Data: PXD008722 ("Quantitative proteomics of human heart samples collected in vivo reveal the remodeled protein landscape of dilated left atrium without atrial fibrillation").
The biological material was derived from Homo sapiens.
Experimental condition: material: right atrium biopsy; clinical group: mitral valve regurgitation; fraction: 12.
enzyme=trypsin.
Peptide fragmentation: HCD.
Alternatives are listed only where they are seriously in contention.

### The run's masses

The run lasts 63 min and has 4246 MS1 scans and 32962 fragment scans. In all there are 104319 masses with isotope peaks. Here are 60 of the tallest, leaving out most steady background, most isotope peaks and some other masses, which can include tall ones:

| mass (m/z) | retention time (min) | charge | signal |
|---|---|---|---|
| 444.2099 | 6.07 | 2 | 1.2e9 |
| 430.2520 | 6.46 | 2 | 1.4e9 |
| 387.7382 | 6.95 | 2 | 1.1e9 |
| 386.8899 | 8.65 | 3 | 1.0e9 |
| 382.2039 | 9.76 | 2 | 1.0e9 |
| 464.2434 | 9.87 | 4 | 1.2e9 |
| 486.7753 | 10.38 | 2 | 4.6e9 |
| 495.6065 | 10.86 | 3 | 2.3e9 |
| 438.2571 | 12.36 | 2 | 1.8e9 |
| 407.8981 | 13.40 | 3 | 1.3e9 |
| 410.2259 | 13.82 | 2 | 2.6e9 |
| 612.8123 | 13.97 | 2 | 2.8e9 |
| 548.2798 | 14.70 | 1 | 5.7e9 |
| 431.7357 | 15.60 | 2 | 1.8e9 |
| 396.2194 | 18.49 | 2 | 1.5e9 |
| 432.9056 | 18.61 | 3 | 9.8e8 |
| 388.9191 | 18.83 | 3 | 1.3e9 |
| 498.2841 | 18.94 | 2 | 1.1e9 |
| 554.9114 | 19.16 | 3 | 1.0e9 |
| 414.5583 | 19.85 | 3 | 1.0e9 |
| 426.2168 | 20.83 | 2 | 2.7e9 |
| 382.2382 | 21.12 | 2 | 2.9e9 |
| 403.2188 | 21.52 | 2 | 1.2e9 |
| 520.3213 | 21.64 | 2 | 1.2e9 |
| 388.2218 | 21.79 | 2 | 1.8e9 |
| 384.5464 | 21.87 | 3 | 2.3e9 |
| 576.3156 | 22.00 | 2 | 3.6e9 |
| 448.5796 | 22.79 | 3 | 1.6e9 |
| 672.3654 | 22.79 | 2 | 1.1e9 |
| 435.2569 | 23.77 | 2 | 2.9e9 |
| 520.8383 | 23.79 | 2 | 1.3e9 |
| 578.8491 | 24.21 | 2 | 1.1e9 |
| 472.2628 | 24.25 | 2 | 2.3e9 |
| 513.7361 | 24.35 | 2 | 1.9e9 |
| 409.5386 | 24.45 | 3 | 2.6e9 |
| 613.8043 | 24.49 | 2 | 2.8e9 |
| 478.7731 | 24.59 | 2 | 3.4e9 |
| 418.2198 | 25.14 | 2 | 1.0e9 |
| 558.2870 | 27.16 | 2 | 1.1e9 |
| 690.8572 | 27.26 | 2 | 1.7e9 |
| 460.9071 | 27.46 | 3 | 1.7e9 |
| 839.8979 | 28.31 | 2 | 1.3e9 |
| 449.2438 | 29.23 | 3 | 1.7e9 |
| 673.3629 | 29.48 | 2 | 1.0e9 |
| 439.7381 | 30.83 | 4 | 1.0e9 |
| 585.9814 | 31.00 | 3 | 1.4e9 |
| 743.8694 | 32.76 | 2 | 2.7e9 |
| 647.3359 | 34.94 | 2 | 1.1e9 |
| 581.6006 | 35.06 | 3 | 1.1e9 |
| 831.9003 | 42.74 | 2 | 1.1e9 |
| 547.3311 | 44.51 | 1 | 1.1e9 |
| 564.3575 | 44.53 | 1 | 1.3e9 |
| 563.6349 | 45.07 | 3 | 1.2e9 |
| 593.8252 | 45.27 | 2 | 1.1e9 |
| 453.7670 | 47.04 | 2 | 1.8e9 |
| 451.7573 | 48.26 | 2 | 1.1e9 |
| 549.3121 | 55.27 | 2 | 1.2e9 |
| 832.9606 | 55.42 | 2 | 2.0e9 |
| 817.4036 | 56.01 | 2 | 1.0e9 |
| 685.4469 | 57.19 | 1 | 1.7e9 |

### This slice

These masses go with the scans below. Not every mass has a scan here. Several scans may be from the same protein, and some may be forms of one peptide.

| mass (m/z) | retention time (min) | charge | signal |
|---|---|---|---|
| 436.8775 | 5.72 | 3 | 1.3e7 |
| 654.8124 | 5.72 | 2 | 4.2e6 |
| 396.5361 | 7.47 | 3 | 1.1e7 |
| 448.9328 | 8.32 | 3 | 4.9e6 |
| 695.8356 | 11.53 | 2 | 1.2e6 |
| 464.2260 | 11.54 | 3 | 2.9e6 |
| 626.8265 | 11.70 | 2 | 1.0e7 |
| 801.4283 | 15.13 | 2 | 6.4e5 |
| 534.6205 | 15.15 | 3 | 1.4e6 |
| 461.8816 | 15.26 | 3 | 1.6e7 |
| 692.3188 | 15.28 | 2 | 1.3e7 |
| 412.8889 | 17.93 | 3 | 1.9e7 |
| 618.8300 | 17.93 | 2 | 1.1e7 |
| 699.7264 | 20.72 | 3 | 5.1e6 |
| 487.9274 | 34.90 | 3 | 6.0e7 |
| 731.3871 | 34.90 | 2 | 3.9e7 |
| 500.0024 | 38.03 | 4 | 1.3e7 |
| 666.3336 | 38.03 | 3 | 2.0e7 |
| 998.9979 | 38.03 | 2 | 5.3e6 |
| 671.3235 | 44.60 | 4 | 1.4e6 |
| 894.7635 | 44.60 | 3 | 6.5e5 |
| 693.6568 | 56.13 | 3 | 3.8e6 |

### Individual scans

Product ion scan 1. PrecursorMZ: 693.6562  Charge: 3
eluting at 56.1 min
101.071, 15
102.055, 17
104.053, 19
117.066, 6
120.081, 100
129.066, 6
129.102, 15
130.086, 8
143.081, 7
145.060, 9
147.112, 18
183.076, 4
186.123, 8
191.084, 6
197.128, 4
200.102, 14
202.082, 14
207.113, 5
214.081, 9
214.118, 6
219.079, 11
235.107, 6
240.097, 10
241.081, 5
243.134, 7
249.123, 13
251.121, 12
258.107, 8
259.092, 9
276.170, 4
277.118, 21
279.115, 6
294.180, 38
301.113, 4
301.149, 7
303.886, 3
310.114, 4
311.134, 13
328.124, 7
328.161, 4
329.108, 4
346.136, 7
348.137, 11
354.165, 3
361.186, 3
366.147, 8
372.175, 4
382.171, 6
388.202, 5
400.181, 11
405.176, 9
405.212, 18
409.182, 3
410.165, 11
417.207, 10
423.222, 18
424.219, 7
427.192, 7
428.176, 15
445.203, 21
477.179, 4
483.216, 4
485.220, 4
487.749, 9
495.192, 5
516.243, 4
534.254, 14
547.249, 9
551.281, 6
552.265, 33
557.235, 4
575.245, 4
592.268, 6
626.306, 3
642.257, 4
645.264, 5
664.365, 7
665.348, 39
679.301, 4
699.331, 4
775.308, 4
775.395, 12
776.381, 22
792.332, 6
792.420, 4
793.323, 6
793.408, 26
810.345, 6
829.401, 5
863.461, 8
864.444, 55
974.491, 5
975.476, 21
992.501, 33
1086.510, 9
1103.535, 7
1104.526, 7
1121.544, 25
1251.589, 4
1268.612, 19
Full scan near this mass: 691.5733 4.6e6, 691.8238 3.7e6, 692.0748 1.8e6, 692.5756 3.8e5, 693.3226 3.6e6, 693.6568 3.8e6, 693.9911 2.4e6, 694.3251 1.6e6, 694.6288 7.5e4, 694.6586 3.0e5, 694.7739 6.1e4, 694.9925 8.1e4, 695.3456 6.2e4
Peptide call: no confident match

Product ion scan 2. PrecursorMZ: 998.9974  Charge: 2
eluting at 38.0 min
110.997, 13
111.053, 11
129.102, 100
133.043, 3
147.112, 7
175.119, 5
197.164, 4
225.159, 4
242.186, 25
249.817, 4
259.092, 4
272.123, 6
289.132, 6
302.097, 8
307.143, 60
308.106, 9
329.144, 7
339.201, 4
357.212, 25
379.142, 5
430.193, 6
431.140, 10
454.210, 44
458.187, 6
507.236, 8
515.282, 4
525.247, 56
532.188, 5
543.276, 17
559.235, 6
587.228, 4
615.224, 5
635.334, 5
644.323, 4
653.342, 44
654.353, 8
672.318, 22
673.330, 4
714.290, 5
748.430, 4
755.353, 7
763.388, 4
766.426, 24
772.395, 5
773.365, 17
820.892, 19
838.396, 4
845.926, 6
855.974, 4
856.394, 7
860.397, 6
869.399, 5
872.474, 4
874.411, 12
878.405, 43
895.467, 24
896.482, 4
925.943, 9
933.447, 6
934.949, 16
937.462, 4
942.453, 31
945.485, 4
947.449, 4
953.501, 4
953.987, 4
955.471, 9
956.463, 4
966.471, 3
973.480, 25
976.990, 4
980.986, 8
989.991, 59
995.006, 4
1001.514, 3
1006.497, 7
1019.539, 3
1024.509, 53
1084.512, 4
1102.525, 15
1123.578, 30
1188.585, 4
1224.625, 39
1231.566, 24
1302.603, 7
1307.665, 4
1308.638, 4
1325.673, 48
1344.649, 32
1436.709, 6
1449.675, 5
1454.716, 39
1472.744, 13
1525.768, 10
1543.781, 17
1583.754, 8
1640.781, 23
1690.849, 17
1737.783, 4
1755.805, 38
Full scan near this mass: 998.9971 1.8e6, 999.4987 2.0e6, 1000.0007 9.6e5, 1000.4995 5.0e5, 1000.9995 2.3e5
Peptide call: LKDGEETTVEEIKAFC(cam)K - 99%
Labelled peaks: y1-H2O+ 129.102 | immonium C(cam) 133.043 | y1+ 147.112 | b2-NH3+ 225.159 | b2+ 242.186 | EE internal 259.092 | y2-H2O+ 289.132 | DGE internal 302.097 | y2+ 307.143 | FC(cam) internal 308.106 | b3-H2O+ 339.201 | b3+ 357.212 | AFC(cam) internal 379.142 | KDGE internal 430.193 | DGEE internal 431.140 | y3+ 454.210 | y4-H2O+ 507.236 | a5+ 515.282 | y4+ 525.247 | b5+ 543.276 | a6+ 644.323 | y5+ 653.342 | b6+ 672.318 | b7-H2O+ 755.353 | b14-H2O++ 763.388 | y6+ 766.426 | b14++ 772.395 | b7+ 773.365 | y14++ 820.892 | b15++ 845.926 | b8-H2O+ 856.394 | y15-H2O++ 869.399 | b8+ 874.411 | y15++ 878.405 | y7+ 895.467 | b16++ 925.943 | y16-H2O++ 933.447 | y16++ 942.453 | a9+ 945.485 | b9-H2O+ 955.471 | b9-NH3+ 956.463 | b9+ 973.480 | precursor-H2O++ 989.991 | y8-H2O+ 1006.497 | y8+ 1024.509 | b10-H2O+ 1084.512 | b10+ 1102.525 | y9+ 1123.578 | y10+ 1224.625 | b11+ 1231.566 | y11-H2O+ 1307.665 | y11-NH3+ 1308.638 | y11+ 1325.673 | b12+ 1344.649 | y12-H2O+ 1436.709 | y12+ 1454.716 | b13+ 1472.744 | b14-H2O+ 1525.768 | b14+ 1543.781 | y13+ 1583.754 | y14+ 1640.781 | b15+ 1690.849 | y15-H2O+ 1737.783 | y15+ 1755.805

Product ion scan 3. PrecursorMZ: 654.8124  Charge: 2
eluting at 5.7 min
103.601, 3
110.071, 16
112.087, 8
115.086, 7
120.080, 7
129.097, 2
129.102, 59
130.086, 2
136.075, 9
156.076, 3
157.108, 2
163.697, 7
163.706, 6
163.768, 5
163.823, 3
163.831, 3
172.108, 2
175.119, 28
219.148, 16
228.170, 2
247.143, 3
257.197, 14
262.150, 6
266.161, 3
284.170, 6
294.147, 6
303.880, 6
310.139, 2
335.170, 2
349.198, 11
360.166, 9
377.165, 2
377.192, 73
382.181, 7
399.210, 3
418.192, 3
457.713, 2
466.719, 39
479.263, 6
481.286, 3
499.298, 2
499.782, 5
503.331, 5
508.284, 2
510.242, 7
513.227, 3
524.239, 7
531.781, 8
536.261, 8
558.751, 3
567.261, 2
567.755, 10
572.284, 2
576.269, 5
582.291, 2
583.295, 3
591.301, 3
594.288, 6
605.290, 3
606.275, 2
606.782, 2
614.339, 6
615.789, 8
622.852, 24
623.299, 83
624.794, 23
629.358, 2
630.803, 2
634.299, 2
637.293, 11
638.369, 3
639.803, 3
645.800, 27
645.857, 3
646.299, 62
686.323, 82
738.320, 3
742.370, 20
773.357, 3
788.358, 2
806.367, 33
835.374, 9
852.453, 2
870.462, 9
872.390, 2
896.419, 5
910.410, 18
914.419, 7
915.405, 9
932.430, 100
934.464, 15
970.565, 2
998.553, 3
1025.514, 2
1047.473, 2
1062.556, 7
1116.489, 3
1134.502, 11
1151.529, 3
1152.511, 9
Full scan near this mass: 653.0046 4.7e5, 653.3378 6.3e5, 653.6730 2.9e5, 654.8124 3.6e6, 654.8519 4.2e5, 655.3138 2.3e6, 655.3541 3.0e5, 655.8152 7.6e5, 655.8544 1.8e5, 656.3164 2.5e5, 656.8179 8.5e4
Peptide call: YGRPPDSHHSR - 99%
Labelled peaks: immonium H 110.071 | immonium R-NH3 112.087 | immonium Y 136.075 | y1-H2O+ 157.108 | y1+ 175.119 | y2+ 262.150 | PPD internal 310.139 | a3+ 349.198 | b3-NH3+ 360.166 | b3+ 377.192 | y3-NH3+ 382.181 | y3+ 399.210 | y7++ 418.192 | y8-H2O++ 457.713 | y8++ 466.719 | b9++ 524.239 | b10-H2O++ 558.751 | b10++ 567.755 | y5-H2O+ 605.290 | y5-NH3+ 606.275 | y5+ 623.299 | precursor-H2O++ 645.800 | precursor-NH3++ 646.299 | b6+ 686.323 | y6+ 738.320 | b7+ 773.357 | y7+ 835.374 | b8+ 910.410 | y8-H2O+ 914.419 | y8-NH3+ 915.405 | y8+ 932.430 | b9+ 1047.473 | b10-H2O+ 1116.489 | b10+ 1134.502

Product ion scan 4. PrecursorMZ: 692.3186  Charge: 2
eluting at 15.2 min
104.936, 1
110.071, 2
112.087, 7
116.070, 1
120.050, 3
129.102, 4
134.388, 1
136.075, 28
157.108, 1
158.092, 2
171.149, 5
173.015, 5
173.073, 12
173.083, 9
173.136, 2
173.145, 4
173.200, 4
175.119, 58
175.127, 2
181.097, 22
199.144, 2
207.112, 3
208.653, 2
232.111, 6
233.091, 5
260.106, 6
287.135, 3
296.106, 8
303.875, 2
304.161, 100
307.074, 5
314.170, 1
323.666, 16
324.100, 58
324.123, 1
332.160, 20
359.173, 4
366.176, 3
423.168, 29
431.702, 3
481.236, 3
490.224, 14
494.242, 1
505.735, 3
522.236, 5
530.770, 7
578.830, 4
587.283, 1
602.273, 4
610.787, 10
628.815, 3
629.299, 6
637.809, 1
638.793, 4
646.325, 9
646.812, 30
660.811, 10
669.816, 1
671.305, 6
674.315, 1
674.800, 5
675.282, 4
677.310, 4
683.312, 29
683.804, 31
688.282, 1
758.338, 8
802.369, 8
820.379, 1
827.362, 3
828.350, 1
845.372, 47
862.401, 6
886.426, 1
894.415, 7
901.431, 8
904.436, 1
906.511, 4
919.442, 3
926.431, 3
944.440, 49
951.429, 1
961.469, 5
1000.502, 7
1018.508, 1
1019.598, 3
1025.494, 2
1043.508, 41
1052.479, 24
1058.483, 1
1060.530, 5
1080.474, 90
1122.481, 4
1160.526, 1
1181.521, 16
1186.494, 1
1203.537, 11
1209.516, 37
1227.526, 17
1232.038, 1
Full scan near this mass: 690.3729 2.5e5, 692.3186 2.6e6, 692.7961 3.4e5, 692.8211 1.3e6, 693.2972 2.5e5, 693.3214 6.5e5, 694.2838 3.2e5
Peptide call: YC(cam)VVSERGEER - 99%
Labelled peaks: immonium R-NH3 112.087 | immonium Y 136.075 | y1-H2O+ 157.108 | y1-NH3+ 158.092 | VV-CO internal 171.149 | y1+ 175.119 | VV internal 199.144 | C(cam)V-CO internal 232.111 | C(cam)V internal 260.106 | y2-NH3+ 287.135 | a2+ 296.106 | y2+ 304.161 | y5++ 323.666 | b2+ 324.100 | C(cam)VV internal 359.173 | b3+ 423.168 | y7++ 431.702 | y8++ 481.236 | y4+ 490.224 | a4+ 494.242 | b4+ 522.236 | y9++ 530.770 | y10-NH3++ 602.273 | y10++ 610.787 | y5-NH3+ 629.299 | y5+ 646.325 | precursor-H2O++ 683.312 | precursor-NH3++ 683.804 | y6-NH3+ 758.338 | y7-NH3+ 845.372 | y7+ 862.401 | b7+ 894.415 | y8-NH3+ 944.440 | b8+ 951.429 | y8+ 961.469 | y9-NH3+ 1043.508 | a9+ 1052.479 | y9+ 1060.530 | b9+ 1080.474 | a10+ 1181.521 | y10-NH3+ 1203.537 | b10+ 1209.516

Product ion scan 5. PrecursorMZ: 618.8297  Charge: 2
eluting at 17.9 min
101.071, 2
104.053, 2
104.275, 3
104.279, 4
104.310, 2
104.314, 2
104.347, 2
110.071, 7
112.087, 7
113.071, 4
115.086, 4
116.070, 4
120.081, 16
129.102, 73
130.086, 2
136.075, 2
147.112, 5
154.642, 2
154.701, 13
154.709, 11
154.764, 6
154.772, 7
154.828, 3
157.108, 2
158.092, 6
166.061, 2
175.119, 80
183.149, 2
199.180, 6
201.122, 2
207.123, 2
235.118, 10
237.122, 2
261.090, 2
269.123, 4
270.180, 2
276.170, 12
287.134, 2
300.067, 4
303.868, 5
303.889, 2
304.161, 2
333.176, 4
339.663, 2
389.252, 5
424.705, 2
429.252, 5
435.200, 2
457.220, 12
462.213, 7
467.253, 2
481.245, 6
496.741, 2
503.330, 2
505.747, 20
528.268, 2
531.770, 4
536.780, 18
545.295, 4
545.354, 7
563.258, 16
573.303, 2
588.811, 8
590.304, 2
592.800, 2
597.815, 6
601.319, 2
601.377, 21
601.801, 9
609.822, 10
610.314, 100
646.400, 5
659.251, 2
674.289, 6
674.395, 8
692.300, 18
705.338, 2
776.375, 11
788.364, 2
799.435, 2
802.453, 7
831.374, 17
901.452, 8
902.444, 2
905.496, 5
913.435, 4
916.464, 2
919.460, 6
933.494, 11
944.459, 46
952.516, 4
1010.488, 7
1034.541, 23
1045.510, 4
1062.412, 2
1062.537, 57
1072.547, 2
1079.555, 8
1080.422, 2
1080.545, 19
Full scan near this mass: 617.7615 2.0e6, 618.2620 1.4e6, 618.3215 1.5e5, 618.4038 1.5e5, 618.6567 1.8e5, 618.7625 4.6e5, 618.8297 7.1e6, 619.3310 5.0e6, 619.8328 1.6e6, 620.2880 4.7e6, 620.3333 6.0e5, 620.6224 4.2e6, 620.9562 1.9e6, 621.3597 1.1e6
Peptide call: FKLREQMER - 99%
Labelled peaks: immonium Q 101.071 | immonium M 104.053 | immonium R-NH3 112.087 | immonium F 120.081 | y1-H2O+ 157.108 | y1-NH3+ 158.092 | y1+ 175.119 | ME internal 261.090 | b2+ 276.170 | y2-NH3+ 287.134 | y2+ 304.161 | b3+ 389.252 | y6++ 424.705 | y3+ 435.200 | b7++ 467.253 | y7++ 481.245 | b8++ 531.770 | y8-NH3++ 536.780 | y8++ 545.295 | b4+ 545.354 | y4+ 563.258 | precursor-H2O++ 609.822 | precursor-NH3++ 610.314 | a5+ 646.400 | y5-H2O+ 674.289 | b5+ 674.395 | y5+ 692.300 | b6+ 802.453 | y6-NH3+ 831.374 | a7+ 905.496 | b7-NH3+ 916.464 | b7+ 933.494 | y7-NH3+ 944.459 | a8+ 1034.541 | b8-NH3+ 1045.510 | b8+ 1062.537 | y8-NH3+ 1072.547

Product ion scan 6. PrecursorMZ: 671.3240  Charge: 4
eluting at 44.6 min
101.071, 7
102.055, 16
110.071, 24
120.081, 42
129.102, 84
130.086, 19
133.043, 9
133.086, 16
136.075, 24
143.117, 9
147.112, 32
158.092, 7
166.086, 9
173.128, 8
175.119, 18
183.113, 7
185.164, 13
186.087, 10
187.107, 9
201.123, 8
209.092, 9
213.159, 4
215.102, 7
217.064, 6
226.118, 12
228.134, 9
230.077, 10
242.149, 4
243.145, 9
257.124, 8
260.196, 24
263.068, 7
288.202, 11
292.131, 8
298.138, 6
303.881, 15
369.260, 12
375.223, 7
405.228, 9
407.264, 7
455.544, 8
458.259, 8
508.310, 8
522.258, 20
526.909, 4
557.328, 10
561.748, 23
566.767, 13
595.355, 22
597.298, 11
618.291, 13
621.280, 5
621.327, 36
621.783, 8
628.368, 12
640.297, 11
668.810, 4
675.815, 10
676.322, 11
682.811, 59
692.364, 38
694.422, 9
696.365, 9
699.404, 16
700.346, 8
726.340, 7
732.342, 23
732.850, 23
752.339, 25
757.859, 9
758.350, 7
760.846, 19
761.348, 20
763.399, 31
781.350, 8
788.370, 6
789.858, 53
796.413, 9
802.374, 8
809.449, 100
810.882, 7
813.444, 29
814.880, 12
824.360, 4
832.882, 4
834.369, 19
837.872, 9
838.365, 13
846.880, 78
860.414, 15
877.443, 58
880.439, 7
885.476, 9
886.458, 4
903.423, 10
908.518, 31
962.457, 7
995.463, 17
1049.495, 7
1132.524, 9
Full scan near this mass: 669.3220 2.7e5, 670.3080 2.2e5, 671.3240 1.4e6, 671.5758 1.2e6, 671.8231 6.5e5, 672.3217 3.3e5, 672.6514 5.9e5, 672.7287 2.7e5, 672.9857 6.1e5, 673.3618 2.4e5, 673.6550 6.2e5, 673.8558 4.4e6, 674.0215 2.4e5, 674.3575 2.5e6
Peptide call: NKAGGM(ox)HHIC(cam)IEVDNINAAVM(ox)DLK - 99%
Labelled peaks: immonium E 102.055 | immonium H 110.071 | y1-H2O+ 129.102 | y1-NH3+ 130.086 | immonium C(cam) 133.043 | y1+ 147.112 | AGG internal 186.087 | b2-NH3+ 226.118 | AAV internal 242.149 | b2+ 243.145 | NAA internal 257.124 | y2+ 260.196 | y3+ 375.223 | b12+++ 455.544 | y4-CH4SO+ 458.259 | y4+ 522.258 | b14+++ 526.909 | y5-CH4SO+ 557.328 | b10++ 561.748 | b11++ 618.291 | y5+ 621.327 | y6-CH4SO+ 628.368 | b12++ 682.811 | y6+ 692.364 | y7-CH4SO+ 699.404 | b13++ 732.342 | b13++ iso1 732.850 | y7+ 763.399 | b14-NH3++ 781.350 | b14++ 789.858 | y8-CH4SO+ 813.444 | b15-H2O++ 837.872 | b15-NH3++ 838.365 | b15++ 846.880 | y8-NH3+ 860.414 | y8+ 877.443 | b16++ 903.423 | b9+ 962.457

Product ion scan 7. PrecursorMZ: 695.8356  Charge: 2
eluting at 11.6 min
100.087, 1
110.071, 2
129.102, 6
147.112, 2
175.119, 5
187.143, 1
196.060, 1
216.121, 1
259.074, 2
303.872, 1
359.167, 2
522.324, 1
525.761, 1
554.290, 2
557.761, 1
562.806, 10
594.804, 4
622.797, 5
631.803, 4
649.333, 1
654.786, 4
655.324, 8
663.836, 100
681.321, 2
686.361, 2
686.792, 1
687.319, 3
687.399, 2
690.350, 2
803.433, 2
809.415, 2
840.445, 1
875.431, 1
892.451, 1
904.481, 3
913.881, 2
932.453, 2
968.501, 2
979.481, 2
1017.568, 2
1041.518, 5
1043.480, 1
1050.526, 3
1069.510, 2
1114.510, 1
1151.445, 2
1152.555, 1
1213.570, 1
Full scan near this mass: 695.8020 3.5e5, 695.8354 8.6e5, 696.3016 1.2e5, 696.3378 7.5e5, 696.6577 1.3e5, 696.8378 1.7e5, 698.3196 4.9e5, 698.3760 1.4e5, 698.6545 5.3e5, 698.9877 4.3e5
Peptide call: SDRQQFLGHM(ox)R - 90%
Labelled peaks: immonium H 110.071 | y1+ 175.119 | b3+ 359.167 | y9-CH4SO++ 562.806 | y9++ 594.804 | precursor-CH4SO++ 663.836 | precursor-NH3++ 687.319 | y7-CH4SO+ 840.445 | b7+ 875.431 | b8+ 932.453 | y8-CH4SO+ 968.501 | a9+ 1041.518 | b9+ 1069.510 | b10-CH4SO+ 1152.555

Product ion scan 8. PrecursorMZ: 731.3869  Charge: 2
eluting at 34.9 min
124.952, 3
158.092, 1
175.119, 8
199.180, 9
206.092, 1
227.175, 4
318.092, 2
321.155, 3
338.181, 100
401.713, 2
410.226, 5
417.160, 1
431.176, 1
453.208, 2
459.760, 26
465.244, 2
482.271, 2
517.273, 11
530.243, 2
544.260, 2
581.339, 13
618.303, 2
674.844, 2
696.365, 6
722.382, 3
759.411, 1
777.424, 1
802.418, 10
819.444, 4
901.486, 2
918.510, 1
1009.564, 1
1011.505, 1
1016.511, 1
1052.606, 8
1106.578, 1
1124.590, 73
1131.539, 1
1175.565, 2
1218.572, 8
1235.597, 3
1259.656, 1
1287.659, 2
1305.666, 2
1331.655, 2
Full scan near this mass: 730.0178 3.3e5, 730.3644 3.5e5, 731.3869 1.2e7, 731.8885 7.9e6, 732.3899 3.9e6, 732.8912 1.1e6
Peptide call: ILSDDVPIRDYR - 99%
Labelled peaks: y1-NH3+ 158.092 | y1+ 175.119 | a2+ 199.180 | b2+ 227.175 | SDD internal 318.092 | y2-NH3+ 321.155 | y2+ 338.181 | y6-NH3++ 401.713 | y6++ 410.226 | SDDV internal 417.160 | LSDD internal 431.176 | y3+ 453.208 | y7++ 459.760 | PIRD internal 482.271 | y8++ 517.273 | b5+ 544.260 | y10++ 618.303 | y11++ 674.844 | y6-NH3+ 802.418 | y6+ 819.444 | y7-NH3+ 901.486 | y7+ 918.510 | b9+ 1009.564 | y8-NH3+ 1016.511 | b10-H2O+ 1106.578 | b10+ 1124.590 | y9-NH3+ 1131.539 | y10-NH3+ 1218.572 | y10+ 1235.597 | a11+ 1259.656 | b11+ 1287.659 | y11-NH3+ 1331.655

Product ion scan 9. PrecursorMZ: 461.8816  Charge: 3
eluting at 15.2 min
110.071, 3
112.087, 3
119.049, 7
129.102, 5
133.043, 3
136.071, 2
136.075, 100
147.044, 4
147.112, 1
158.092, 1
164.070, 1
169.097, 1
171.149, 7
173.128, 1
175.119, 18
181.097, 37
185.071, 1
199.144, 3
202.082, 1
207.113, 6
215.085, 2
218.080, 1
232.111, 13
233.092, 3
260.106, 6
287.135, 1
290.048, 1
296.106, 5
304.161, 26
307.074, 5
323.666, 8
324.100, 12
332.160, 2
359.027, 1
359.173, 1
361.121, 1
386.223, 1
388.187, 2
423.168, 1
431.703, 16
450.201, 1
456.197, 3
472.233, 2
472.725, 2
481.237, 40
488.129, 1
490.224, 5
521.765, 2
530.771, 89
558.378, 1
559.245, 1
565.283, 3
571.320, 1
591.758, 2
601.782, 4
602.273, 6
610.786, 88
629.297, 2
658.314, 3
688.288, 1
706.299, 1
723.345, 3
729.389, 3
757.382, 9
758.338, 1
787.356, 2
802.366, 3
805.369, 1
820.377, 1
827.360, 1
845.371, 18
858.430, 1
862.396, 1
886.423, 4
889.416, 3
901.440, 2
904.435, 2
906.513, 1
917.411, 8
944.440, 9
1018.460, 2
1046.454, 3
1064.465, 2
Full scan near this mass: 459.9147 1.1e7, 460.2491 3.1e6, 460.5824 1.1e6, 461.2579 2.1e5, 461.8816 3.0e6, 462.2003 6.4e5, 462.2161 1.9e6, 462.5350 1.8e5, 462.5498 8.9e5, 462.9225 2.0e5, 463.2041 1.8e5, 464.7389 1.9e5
The same neutral mass as scan 4, in a different charge state and at about the same time. Shared peaks include scan 4's y2+, y4+, y5++, y7+, y7++, y8++, y9++ and y10++.
Peptide call: YC(cam)VVSERGEER - 99%
Labelled peaks: immonium R-NH3 112.087 | immonium C(cam) 133.043 | immonium Y 136.075 | y1-NH3+ 158.092 | VV-CO internal 171.149 | y1+ 175.119 | VV internal 199.144 | C(cam)V-CO internal 232.111 | C(cam)V internal 260.106 | y2-NH3+ 287.135 | a2+ 296.106 | y2+ 304.161 | y5++ 323.666 | b2+ 324.100 | C(cam)VV internal 359.173 | y6++ 388.187 | b3+ 423.168 | y7++ 431.703 | y8-H2O++ 472.233 | y8-NH3++ 472.725 | y8++ 481.237 | y4+ 490.224 | y9-H2O++ 521.765 | y9++ 530.771 | y10-H2O++ 601.782 | y10-NH3++ 602.273 | y10++ 610.786 | y5-NH3+ 629.297 | y6-NH3+ 758.338 | y7-NH3+ 845.371 | y7+ 862.396 | y8-NH3+ 944.440

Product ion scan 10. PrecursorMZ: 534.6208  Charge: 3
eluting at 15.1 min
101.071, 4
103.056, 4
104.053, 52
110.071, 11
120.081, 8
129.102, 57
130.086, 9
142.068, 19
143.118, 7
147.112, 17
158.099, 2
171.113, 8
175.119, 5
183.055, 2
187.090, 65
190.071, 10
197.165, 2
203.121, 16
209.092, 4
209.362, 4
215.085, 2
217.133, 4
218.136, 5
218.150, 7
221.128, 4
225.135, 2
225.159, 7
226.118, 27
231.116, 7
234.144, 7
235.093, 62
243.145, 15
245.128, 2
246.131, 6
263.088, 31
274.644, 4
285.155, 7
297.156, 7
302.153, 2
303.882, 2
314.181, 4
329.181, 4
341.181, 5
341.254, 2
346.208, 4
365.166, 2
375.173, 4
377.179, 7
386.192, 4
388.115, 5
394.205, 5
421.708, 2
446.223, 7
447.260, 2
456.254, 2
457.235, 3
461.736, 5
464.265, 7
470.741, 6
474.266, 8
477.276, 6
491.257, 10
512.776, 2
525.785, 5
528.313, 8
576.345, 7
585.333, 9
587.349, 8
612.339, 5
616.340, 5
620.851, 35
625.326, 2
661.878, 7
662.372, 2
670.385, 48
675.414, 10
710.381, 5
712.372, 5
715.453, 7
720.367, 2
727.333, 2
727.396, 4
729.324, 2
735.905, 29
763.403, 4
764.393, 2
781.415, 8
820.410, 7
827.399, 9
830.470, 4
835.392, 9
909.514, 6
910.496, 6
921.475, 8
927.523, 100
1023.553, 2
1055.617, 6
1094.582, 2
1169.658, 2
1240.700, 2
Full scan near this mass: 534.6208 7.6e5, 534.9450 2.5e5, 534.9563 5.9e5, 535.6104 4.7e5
Peptide call: MMVANKPDKIQQAK - 99%
Labelled peaks: immonium Q 101.071 | immonium M 104.053 | y1-H2O+ 129.102 | y1-NH3+ 130.086 | VA-CO internal 143.118 | y1+ 147.112 | VA internal 171.113 | MV-CO internal 203.121 | y2+ 218.150 | MV internal 231.116 | a2+ 235.093 | NK internal 243.145 | b2+ 263.088 | VAN internal 285.155 | MVA internal 302.153 | ANK internal 314.181 | y3-NH3+ 329.181 | KPD internal 341.181 | y3+ 346.208 | y12+++ 447.260 | y4-H2O+ 456.254 | y4-NH3+ 457.235 | y8++ 464.265 | y4+ 474.266 | y9++ 528.313 | y10++ 585.333 | y5+ 587.349 | y11-NH3++ 612.339 | y11++ 620.851 | y12-NH3++ 661.878 | y12++ 670.385 | PDKIQQ internal 710.381 | y13-NH3++ 727.396 | y13++ 735.905 | y7+ 830.470 | y8-H2O+ 909.514 | y8-NH3+ 910.496 | y8+ 927.523 | y9+ 1055.617 | y10+ 1169.658 | y11+ 1240.700

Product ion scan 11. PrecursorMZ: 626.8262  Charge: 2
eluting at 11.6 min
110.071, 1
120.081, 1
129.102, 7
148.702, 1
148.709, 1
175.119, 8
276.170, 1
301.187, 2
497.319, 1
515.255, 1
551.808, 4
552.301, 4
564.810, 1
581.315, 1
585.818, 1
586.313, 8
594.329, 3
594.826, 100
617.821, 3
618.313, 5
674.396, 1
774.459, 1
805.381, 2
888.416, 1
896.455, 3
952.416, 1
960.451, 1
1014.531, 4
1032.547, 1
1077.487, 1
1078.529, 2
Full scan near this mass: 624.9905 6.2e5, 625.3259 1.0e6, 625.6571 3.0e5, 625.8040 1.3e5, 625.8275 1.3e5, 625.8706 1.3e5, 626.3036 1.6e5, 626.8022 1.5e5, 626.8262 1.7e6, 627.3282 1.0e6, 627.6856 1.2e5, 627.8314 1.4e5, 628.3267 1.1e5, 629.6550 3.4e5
Compared with scan 5, this peptide measures about 15.99 Da heavier. Recurring here: scan 5's b2+, b5+ and y1+. Moved by the same mass: that scan's b8+ to 1078.529.
Peptide call: FKLREQM(ox)ER - 90%
Labelled peaks: immonium F 120.081 | y1+ 175.119 | b2+ 276.170 | y4-CH4SO+ 515.255 | precursor-CH4SO++ 594.826 | precursor-H2O++ 617.821 | precursor-NH3++ 618.313 | b5+ 674.396 | y7-NH3+ 960.451 | b8-CH4SO+ 1014.531 | b8+ 1078.529

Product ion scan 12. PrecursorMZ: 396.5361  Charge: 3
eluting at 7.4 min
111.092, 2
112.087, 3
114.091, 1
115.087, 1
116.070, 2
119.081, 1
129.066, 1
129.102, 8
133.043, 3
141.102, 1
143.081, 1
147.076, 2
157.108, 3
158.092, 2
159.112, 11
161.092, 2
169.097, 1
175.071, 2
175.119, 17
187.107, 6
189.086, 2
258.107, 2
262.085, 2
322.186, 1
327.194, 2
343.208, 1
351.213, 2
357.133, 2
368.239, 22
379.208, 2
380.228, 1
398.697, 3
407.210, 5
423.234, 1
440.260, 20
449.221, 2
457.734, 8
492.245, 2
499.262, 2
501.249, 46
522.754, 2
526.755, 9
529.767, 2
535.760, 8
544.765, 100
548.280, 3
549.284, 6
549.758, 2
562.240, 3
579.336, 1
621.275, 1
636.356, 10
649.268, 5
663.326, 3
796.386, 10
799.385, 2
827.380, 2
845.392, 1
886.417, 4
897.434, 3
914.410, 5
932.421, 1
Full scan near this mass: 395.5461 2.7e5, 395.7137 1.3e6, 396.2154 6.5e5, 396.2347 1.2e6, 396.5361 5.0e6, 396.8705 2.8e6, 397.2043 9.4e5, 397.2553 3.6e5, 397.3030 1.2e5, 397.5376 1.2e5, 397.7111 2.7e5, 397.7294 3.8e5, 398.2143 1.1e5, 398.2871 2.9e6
Peptide call: VSSTC(cam)GRPPAR - 99%
Labelled peaks: immonium R-NH3 112.087 | immonium C(cam) 133.043 | SS-CO internal 147.076 | y1-H2O+ 157.108 | y1-NH3+ 158.092 | a2+ 159.112 | ST-CO internal 161.092 | b2-H2O+ 169.097 | SS internal 175.071 | y1+ 175.119 | b2+ 187.107 | ST internal 189.086 | TC(cam) internal 262.085 | y6++ 327.194 | y3+ 343.208 | RPP internal 351.213 | y7-NH3++ 398.697 | y7++ 407.210 | y4-NH3+ 423.234 | y4+ 440.260 | y8-NH3++ 449.221 | y8++ 457.734 | y9-H2O++ 492.245 | y9++ 501.249 | y10-H2O++ 535.760 | y10++ 544.765 | y5-NH3+ 579.336 | y6-NH3+ 636.356 | y7-NH3+ 796.386 | b8-H2O+ 827.380 | b8+ 845.392 | y8-NH3+ 897.434

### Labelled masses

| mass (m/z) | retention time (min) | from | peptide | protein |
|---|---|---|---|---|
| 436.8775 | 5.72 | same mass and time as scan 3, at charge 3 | YGRPPDSHHSR | SRSF2 |
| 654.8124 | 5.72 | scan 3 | YGRPPDSHHSR | SRSF2 |
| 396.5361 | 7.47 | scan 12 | VSSTC(cam)GRPPAR | NTN1 |
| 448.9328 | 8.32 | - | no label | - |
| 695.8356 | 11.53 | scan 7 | SDRQQFLGHM(ox)R | ASPH |
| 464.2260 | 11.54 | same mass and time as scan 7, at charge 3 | SDRQQFLGHM(ox)R | ASPH |
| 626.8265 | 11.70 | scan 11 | FKLREQM(ox)ER | ACSF2 |
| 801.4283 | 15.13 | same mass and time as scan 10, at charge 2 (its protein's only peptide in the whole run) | MMVANKPDKIQQAK | SNX2 (rests on one peptide) |
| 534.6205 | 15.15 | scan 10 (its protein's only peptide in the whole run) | MMVANKPDKIQQAK | SNX2 (rests on one peptide) |
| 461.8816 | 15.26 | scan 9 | YC(cam)VVSERGEER | NTN1 |
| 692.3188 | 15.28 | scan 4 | YC(cam)VVSERGEER | NTN1 |
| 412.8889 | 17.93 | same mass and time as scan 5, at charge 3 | FKLREQMER | ACSF2 |
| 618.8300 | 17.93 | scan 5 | FKLREQMER | ACSF2 |
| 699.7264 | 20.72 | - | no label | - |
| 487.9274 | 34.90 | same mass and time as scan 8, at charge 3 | ILSDDVPIRDYR | RAD23A |
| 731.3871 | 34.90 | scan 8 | ILSDDVPIRDYR | RAD23A |
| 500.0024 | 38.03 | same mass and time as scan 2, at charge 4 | LKDGEETTVEEIKAFC(cam)K | ACSF2 |
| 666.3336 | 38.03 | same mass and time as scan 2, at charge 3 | LKDGEETTVEEIKAFC(cam)K | ACSF2 |
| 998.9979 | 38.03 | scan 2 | LKDGEETTVEEIKAFC(cam)K | ACSF2 |
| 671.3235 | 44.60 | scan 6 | NKAGGM(ox)HHIC(cam)IEVDNINAAVM(ox)DLK | MCEE |
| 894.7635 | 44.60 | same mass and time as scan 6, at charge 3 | NKAGGM(ox)HHIC(cam)IEVDNINAAVM(ox)DLK | MCEE |
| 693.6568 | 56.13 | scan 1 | no label | - |

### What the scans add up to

- Scans 2, 5 and 11: 2 peptides of Medium-chain acyl-CoA ligase ACSF2, mitochondrial (ACSF2, Q96CM8). These scans cover residues 558-574 and 603-611 of its 615 residues.
- Scans 4, 9 and 12: 2 peptides of Netrin-1 (NTN1, O95631). These scans cover residues 66-87 of its 604 residues.